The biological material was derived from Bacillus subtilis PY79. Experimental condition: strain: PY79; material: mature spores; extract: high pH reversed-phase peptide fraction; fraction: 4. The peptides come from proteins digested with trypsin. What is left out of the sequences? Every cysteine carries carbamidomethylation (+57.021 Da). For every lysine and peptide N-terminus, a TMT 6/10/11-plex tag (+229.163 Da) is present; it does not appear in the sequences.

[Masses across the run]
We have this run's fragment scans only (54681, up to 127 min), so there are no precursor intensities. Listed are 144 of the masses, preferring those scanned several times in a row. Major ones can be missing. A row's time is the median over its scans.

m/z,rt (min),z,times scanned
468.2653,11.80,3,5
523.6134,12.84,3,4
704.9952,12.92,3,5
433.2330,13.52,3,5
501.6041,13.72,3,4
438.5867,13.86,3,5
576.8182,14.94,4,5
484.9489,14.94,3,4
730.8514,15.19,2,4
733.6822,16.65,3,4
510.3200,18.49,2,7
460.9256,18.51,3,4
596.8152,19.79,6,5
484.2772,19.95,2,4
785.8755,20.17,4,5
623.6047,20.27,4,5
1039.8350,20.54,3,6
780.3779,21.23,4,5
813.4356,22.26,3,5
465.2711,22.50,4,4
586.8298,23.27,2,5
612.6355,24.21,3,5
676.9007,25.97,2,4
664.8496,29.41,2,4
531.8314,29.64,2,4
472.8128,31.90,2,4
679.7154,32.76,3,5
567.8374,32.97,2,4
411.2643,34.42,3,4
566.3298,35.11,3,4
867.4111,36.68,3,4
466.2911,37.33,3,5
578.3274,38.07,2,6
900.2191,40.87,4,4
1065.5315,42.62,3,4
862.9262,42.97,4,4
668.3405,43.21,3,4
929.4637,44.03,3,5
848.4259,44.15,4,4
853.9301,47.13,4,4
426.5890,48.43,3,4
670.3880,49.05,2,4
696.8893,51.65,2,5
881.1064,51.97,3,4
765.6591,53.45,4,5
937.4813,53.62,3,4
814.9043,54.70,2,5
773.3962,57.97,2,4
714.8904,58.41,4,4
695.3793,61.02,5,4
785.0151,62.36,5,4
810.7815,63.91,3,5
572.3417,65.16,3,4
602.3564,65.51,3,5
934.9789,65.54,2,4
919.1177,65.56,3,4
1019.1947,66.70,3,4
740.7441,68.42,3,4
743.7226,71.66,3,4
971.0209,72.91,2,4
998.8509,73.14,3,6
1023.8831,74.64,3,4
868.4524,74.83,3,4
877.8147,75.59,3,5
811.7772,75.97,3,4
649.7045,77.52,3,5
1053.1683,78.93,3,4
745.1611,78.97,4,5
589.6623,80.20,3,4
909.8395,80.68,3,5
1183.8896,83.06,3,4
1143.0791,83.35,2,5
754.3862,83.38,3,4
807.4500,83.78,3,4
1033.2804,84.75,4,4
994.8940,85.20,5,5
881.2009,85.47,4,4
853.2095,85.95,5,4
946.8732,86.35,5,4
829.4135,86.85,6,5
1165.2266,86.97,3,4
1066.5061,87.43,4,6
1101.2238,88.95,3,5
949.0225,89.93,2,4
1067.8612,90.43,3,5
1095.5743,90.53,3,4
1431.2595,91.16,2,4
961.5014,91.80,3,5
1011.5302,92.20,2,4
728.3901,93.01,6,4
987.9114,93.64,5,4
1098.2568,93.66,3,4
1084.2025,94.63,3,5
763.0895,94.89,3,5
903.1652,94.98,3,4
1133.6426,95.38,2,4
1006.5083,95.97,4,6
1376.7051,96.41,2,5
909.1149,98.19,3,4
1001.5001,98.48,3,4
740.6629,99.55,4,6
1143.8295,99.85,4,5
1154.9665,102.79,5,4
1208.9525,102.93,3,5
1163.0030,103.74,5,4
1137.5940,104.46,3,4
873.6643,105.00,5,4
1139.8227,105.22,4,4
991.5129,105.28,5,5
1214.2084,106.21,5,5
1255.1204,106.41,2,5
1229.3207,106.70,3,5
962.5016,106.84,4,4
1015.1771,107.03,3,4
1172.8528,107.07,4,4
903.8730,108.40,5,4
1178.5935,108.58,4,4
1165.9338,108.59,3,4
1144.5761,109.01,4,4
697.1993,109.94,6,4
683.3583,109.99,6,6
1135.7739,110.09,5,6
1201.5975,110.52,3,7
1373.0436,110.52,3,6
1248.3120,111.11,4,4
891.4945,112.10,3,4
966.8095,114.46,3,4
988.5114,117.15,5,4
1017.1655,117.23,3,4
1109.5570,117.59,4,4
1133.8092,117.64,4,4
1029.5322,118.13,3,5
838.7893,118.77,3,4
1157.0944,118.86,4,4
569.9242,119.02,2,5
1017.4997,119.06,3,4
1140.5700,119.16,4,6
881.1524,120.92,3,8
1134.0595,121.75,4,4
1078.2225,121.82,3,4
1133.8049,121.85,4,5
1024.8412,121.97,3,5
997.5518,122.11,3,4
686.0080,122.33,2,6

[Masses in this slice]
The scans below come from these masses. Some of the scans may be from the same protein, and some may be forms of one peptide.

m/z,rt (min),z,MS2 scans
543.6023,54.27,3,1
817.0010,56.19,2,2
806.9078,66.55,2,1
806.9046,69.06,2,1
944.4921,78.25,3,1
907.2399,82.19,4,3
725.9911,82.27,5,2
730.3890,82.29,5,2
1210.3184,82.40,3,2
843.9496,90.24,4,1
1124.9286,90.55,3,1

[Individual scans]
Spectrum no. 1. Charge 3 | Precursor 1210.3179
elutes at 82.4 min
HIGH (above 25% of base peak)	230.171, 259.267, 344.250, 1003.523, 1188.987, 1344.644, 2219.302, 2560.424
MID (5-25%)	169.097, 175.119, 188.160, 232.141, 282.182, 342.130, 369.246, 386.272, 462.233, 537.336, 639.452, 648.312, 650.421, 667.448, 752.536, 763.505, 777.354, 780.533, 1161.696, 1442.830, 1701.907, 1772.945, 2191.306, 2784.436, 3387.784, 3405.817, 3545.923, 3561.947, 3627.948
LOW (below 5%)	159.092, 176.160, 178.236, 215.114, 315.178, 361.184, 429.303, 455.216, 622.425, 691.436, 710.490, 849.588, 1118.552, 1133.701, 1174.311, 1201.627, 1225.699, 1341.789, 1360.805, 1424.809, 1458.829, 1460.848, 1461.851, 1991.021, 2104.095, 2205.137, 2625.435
Assignment: RPAILPM[Oxidation]SNPTTLSEAKPEDLIEWTEGR via the M+3 peak (99%)
Protein: NAD-dependent malic enzyme 3 (malS, O34389)
Fragment annotation:
159.092,W immonium
175.119,y1
215.114,y2-17
230.171,tag ion
232.141,y2
282.182,internal PAI
342.130,internal PED
361.184,y3
386.272,b1
455.216,internal PEDL
462.233,y4
537.336,b3-17
639.452,a4
648.312,y5
650.421,b4-17
667.448,b4
752.536,a5
763.505,b5-17
777.354,y6
780.533,b5
1003.523,y8
1118.552,y9
1161.696,b9-64
1225.699,b9
1344.644,y11
1460.848,b12-64
1461.851,b12-64 isotope
1701.907,y12
1772.945,y13

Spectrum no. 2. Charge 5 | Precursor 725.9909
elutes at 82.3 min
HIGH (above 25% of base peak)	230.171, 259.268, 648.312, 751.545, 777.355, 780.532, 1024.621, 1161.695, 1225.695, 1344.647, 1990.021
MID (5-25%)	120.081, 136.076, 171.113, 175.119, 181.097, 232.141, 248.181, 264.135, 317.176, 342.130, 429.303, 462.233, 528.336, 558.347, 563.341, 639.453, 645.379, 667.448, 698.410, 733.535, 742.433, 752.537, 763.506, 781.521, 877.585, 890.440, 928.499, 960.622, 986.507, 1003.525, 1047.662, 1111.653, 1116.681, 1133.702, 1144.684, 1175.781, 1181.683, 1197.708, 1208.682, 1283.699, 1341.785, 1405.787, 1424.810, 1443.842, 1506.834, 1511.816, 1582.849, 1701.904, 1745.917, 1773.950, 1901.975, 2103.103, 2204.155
Assignment: RPAILPM[Oxidation]SNPTTLSEAKPEDLIEWTEGR (99%)
Protein: NAD-dependent malic enzyme 3 (malS, O34389)
Fragment annotation:
175.119,y1
181.097,y3^2
230.171,tag ion
232.141,y2
342.130,internal PED
429.303,internal AK
462.233,y4
558.347,internal EAK
639.453,a4
645.379,internal SEAK
648.312,y5
667.448,b4
752.537,a5
763.506,b5-17
777.355,y6
780.532,b5
877.585,b6
890.440,y7
960.622,b7-64
1003.525,y8
1024.621,b7
1047.662,b8-64
1111.653,b8
1161.695,b9-64
1197.708,a9
1225.695,b9
1344.647,y11
1405.787,b11-18
1506.834,b12-18
1582.849,b24^2
1701.904,y12
1901.975,y14

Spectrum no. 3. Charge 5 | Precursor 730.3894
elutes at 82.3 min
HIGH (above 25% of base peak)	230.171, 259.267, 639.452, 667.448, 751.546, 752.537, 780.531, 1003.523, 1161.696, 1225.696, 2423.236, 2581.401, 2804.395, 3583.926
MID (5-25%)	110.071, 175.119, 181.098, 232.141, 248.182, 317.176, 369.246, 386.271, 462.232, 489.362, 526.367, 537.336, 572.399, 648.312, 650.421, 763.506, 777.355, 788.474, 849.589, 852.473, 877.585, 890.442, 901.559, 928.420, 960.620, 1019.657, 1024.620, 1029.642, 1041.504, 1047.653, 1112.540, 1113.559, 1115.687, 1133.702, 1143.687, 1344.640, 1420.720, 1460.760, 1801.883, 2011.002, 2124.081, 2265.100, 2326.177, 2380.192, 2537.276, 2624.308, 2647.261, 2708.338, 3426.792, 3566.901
Relative to scan 2, this peptide measures about 21.99 Da heavier. Recurring here: scan 2's y2, y3^2, y4, y5, y6, y7, y8 and y11.
Assignment: RPAILPM[Oxidation]SNPTTLSEAKPEDLIEWTEGR + a sodium ion in place of a proton (+21.982 Da) (site open) (90%)
Protein: NAD-dependent malic enzyme 3 (malS, O34389)
Fragment annotation:
175.119,y1
181.098,y3^2
230.171,tag ion
232.141,y2
386.271,b1
462.232,y4
526.367,a3
537.336,b3-17
639.452,a4
648.312,y5
650.421,b4-17
667.448,b4
752.537,a5
763.506,b5-17
777.355,y6
780.531,b5
849.589,a6
877.585,b6
890.442,y7
960.620,b7-64
1003.523,y8
1024.620,b7
1047.653,b8-64
1161.696,b9-64
1225.696,b9
1344.640,y11
2011.002,y15
2124.081,y16
2326.177,y18
2423.236,y19
2537.276,y20
2581.401,b20-64
2624.308,y21
2804.395,y23-64

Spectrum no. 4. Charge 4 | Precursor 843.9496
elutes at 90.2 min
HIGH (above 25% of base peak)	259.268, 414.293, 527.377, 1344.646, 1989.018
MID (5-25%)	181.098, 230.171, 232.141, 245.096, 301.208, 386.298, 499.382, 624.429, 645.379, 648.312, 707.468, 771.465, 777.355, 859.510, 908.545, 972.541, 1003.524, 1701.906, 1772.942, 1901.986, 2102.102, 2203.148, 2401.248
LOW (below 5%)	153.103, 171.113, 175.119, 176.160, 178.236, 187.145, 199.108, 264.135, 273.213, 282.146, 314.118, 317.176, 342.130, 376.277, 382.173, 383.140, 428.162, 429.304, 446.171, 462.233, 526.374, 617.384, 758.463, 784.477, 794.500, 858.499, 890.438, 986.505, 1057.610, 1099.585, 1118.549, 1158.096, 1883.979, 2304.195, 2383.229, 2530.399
Relative to scan 2, this peptide measures about 253.15 Da lighter. Shared peaks include that scan's y4, y5, y6, y7, y8, y11, y12 and y14. Moved by the same mass: that scan's b4 to 414.293 (b2 here), b5 to 527.377 (b3 here), b6 to 624.429 (b4 here), b7 to 771.465 (b5 here), b8 to 858.499 (b6 here).
Assignment: AILPM[Oxidation]SNPTTLSEAKPEDLIEWTEGR (99%)
Protein: NAD-dependent malic enzyme 3 (malS, O34389)
Fragment annotation:
171.113,internal PT-28
175.119,y1
181.098,y3^2
199.108,internal PT
230.171,tag ion
232.141,y2
245.096,internal PM[Oxidation]
273.213,a1
301.208,b1
342.130,internal PED
386.298,a2
414.293,b2
429.304,internal AK
446.171,internal PM[Oxidation]SN
462.233,y4
499.382,a3
527.377,b3
624.429,b4
645.379,internal SEAK
648.312,y5
707.468,b5-64
771.465,b5
777.355,y6
794.500,b6-64
858.499,b6
890.438,y7
908.545,b7-64
972.541,b7
986.505,y8-17
1003.524,y8
1118.549,y9
1344.646,y11
1701.906,y12
1772.942,y13
1883.979,y14-18
1901.986,y14
1989.018,y15
2102.102,y16
2203.148,y17
2304.195,y18
2383.229,y19-18
2401.248,y19

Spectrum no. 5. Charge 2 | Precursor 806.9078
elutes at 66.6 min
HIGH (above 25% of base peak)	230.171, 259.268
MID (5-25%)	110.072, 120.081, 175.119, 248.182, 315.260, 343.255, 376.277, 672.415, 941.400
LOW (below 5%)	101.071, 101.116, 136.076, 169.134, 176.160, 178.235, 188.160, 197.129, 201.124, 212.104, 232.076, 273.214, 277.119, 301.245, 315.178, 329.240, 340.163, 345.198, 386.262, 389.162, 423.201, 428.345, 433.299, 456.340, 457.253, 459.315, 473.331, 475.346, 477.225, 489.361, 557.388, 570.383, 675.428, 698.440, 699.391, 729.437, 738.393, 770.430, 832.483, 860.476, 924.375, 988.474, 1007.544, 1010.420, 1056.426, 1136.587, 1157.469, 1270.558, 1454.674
Assignment: LITDGMFEACAR (99%)
Protein: NAD-dependent malic enzyme 3 (malS, O34389)
Fragment annotation:
120.081,F immonium
175.119,y1
230.171,tag ion
315.260,a1
343.255,b1
389.162,y3-17
428.345,a2
456.340,b2
477.225,y4
557.388,b3
672.415,b4
729.437,b5
832.483,a6
860.476,b6
924.375,y8-17
941.400,y8
1007.544,b7
1056.426,y9
1136.587,b8
1157.469,y10
1270.558,y11

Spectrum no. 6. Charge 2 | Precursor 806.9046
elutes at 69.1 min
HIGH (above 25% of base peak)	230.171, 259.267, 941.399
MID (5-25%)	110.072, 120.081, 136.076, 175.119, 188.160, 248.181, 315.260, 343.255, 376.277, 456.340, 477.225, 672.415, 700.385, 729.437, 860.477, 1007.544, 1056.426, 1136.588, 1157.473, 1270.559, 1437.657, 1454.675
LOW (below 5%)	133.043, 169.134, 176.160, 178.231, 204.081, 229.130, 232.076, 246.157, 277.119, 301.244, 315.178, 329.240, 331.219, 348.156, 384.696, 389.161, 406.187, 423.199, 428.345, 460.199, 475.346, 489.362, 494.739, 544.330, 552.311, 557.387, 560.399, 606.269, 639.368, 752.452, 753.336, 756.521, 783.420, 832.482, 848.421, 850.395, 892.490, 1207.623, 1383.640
The same precursor as scan 5, but 3 min later. Shared peaks include that scan's b7, b8, y1, y4, y8, y9, y10 and y11.
Assignment: LITDGMFEACAR (99%)
Protein: NAD-dependent malic enzyme 3 (malS, O34389)
Fragment annotation:
120.081,F immonium
133.043,C(cam) immonium
175.119,y1
204.081,internal AC-28
229.130,y2-17
230.171,tag ion
232.076,internal AC
246.157,y2
277.119,internal FE
315.260,a1
343.255,b1
348.156,internal FEA
389.161,y3-17
406.187,y3
428.345,a2
456.340,b2
460.199,y4-17
477.225,y4
557.387,b3
606.269,y5
672.415,b4
729.437,b5
753.336,y6
832.482,a6
860.477,b6
941.399,y8
1007.544,b7
1056.426,y9
1136.588,b8
1157.473,y10
1207.623,b9
1270.559,y11

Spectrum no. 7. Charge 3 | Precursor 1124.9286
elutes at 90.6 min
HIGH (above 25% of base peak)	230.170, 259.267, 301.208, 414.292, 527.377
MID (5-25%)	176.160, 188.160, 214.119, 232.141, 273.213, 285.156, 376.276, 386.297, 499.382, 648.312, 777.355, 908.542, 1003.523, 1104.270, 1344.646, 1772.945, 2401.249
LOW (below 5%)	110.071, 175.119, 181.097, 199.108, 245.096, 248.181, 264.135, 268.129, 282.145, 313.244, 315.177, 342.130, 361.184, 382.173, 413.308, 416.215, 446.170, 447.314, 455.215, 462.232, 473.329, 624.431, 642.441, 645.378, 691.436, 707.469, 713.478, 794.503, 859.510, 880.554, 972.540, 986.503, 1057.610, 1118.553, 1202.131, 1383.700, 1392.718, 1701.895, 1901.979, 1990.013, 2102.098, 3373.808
Same neutral mass as scan 4, at another charge and at about the same time. Recurring here: that scan's y8, y9, y11, y12, y13, y14, y16 and y19.
Assignment: AILPM[Oxidation]SNPTTLSEAKPEDLIEWTEGR (99%)
Protein: NAD-dependent malic enzyme 3 (malS, O34389)
Fragment annotation:
175.119,y1
181.097,y3^2
199.108,internal PT
230.170,tag ion
232.141,y2
245.096,internal PM[Oxidation]
273.213,a1
301.208,b1
342.130,internal PED
361.184,y3
386.297,a2
414.292,b2
446.170,internal PM[Oxidation]SN
455.215,internal PEDL
462.232,y4
499.382,a3
527.377,b3
624.431,b4
645.378,internal SEAK
648.312,y5
707.469,b5-64
777.355,y6
794.503,b6-64
908.542,b7-64
972.540,b7
986.503,y8-17
1003.523,y8
1118.553,y9
1344.646,y11
1701.895,y12
1772.945,y13
1901.979,y14
2102.098,y16
2401.249,y19

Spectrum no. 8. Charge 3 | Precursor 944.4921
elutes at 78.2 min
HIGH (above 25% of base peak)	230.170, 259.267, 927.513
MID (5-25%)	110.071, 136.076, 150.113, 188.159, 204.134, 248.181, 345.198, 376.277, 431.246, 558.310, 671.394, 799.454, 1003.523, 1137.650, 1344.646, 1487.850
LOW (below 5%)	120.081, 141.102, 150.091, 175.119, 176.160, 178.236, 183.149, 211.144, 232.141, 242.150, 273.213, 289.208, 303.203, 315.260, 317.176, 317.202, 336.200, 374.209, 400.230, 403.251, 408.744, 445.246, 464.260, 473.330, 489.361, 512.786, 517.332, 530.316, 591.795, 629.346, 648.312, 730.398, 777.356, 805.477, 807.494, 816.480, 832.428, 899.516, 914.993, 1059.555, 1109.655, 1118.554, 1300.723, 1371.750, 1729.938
Relative to scan 7, the neutral mass is about 541.31 Da lighter. Shared peaks include that scan's y1, y2, y5, y6, y8, y9 and y11.
Assignment: SNPTTLSEAKPEDLIEWTEGR (90%)
Protein: NAD-dependent malic enzyme 3 (malS, O34389)
Fragment annotation:
175.119,y1
230.170,tag ion
232.141,y2
289.208,a1
317.202,b1
403.251,a2
431.246,b2
629.346,b4
648.312,y5
730.398,b5
777.356,y6
914.993,b13^2
1003.523,y8
1059.555,b8
1118.554,y9
1344.646,y11
1487.850,b10

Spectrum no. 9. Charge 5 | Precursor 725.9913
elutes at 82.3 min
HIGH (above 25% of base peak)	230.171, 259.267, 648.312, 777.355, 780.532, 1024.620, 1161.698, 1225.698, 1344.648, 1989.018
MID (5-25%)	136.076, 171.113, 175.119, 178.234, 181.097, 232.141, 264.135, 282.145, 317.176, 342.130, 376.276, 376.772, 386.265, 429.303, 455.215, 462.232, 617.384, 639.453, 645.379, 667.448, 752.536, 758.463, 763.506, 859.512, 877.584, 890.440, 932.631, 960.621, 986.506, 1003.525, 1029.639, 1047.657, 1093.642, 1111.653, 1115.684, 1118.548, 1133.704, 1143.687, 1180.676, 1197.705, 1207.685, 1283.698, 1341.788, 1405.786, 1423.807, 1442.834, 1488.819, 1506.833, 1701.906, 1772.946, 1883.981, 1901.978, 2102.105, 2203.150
Same precursor as scan 2 and at about the same time. The peaks in common include scan 2's y4, y5, y6, y7, y8, y11, y12 and y14.
Assignment: RPAILPM[Oxidation]SNPTTLSEAKPEDLIEWTEGR (99%)
Protein: NAD-dependent malic enzyme 3 (malS, O34389)
Fragment annotation:
175.119,y1
181.097,y3^2
230.171,tag ion
232.141,y2
342.130,internal PED
429.303,internal AK
455.215,internal PEDL
462.232,y4
639.453,a4
645.379,internal SEAK
648.312,y5
667.448,b4
752.536,a5
763.506,b5-17
777.355,y6
780.532,b5
877.584,b6
890.440,y7
960.621,b7-64
986.506,y8-17
1003.525,y8
1024.620,b7
1047.657,b8-64
1093.642,b8-18
1111.653,b8
1118.548,y9
1161.698,b9-64
1197.705,a9
1207.685,b9-18
1225.698,b9
1344.648,y11
1405.786,b11-18
1423.807,b11
1506.833,b12-18
1701.906,y12
1772.946,y13
1883.981,y14-18
1901.978,y14
1989.018,y15
2102.105,y16
2203.150,y17

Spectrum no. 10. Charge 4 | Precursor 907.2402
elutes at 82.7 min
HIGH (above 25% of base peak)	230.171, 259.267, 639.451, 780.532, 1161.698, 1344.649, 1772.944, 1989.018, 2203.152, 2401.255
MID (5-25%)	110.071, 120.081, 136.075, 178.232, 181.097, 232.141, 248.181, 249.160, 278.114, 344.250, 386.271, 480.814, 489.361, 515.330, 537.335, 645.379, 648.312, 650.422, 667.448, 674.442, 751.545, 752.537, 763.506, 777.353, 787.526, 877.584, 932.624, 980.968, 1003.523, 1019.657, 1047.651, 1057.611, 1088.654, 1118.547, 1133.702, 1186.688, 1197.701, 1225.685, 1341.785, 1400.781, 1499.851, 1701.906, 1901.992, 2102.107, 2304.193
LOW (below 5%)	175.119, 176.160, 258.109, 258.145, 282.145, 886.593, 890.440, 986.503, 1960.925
Same neutral mass as scan 9, at another charge and at about the same time. The peaks in common include scan 9's y9, y11, y12, y13, y14, y15, y16 and y17.
Assignment: RPAILPM[Oxidation]SNPTTLSEAKPEDLIEWTEGR (99%)
Protein: NAD-dependent malic enzyme 3 (malS, O34389)
Fragment annotation:
175.119,y1
181.097,y3^2
230.171,tag ion
232.141,y2
386.271,b1
537.335,b3-17
639.451,a4
645.379,internal SEAK
648.312,y5
650.422,b4-17
667.448,b4
752.537,a5
763.506,b5-17
777.353,y6
780.532,b5
877.584,b6
890.440,y7
986.503,y8-17
1003.523,y8
1047.651,b8-64
1118.547,y9
1161.698,b9-64
1197.701,a9
1225.685,b9
1344.649,y11
1701.906,y12
1772.944,y13
1901.992,y14
1989.018,y15
2102.107,y16
2203.152,y17
2304.193,y18
2401.255,y19

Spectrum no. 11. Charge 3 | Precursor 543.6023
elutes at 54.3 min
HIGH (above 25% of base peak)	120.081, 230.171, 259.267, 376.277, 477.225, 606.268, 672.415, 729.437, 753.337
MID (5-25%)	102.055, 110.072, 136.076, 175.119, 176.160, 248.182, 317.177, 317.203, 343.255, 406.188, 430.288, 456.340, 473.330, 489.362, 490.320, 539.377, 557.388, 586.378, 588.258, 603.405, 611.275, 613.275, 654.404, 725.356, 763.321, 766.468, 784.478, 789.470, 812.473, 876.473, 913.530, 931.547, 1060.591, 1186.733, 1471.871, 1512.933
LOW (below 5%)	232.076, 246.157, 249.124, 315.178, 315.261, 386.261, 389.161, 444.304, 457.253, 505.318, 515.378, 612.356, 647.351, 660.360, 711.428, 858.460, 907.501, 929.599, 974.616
Against scan 5, the neutral mass is about 15.98 Da heavier. Recurring here: scan 5's b1, b2, b3, b4, b5, y1 and y4. Moved by the same mass: that scan's b6 to 876.473.
Assignment: LITDGM[Oxidation]FEACAR (99%)
Protein: NAD-dependent malic enzyme 3 (malS, O34389)
Fragment annotation:
102.055,E immonium
120.081,F immonium
175.119,y1
230.171,tag ion
232.076,internal AC
246.157,y2
315.261,a1
343.255,b1
389.161,y3-17
406.188,y3
456.340,b2
477.225,y4
539.377,b3-18
557.388,b3
588.258,y5-18
606.268,y5
654.404,b4-18
672.415,b4
711.428,b5-18
729.437,b5
753.337,y6
812.473,b6-64
858.460,b6-18
876.473,b6

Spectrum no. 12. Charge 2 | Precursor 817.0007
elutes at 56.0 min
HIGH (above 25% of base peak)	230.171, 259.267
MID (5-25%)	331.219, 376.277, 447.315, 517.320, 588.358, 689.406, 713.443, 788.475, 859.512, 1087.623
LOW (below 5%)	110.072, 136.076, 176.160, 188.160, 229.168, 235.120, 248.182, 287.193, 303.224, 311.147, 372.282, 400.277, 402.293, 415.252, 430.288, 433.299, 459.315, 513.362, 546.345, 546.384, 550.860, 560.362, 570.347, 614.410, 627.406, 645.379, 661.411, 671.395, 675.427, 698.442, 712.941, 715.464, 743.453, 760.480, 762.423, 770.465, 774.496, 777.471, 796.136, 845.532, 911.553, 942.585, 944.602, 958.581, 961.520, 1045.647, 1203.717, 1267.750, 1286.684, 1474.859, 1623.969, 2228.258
Assignment: TVSATVAVEVAK (99%)
Protein: NAD-dependent malic enzyme 3 (malS, O34389)
Fragment annotation:
230.171,tag ion
303.224,a1
331.219,b1
376.277,y1
402.293,a2
430.288,b2
447.315,y2
517.320,b3
546.384,y3
560.362,a4
570.347,b4-18
588.358,b4
661.411,a5
671.395,b5-18
675.427,y4
689.406,b5
760.480,a6
770.465,b6-18
774.496,y5
788.475,b6
845.532,y6
859.512,b7
944.602,y7
958.581,b8
1045.647,y8
1087.623,b9
1203.717,y10

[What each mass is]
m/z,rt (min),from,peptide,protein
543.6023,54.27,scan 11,LITDGM[Oxidation]FEACAR,malS
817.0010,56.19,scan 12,TVSATVAVEVAK,malS
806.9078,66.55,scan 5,LITDGMFEACAR,malS
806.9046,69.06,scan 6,LITDGMFEACAR,malS
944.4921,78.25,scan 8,SNPTTLSEAKPEDLIEWTEGR,malS
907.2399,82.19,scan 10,RPAILPM[Oxidation]SNPTTLSEAKPEDLIEWTEGR,malS
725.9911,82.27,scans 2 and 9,RPAILPM[Oxidation]SNPTTLSEAKPEDLIEWTEGR,malS
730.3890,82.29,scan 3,"RPAILPM[Oxidation]SNPTTLSEAKPEDLIEWTEGR plus a sodium ion in place of a proton (+21.982 Da), site not determined",malS
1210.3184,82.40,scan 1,RPAILPM[Oxidation]SNPTTLSEAKPEDLIEWTEGR via the M+3 peak,malS
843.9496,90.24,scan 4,AILPM[Oxidation]SNPTTLSEAKPEDLIEWTEGR,malS
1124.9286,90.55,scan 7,AILPM[Oxidation]SNPTTLSEAKPEDLIEWTEGR,malS

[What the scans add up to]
- Scans 1, 2, 3, 4, 5, 6, 7, 8, 9, 10, 11 and 12: 5 peptides of NAD-dependent malic enzyme 3 (malS, O34389). These scans cover residues 415-442, 486-497 and 521-532 of its 566 residues.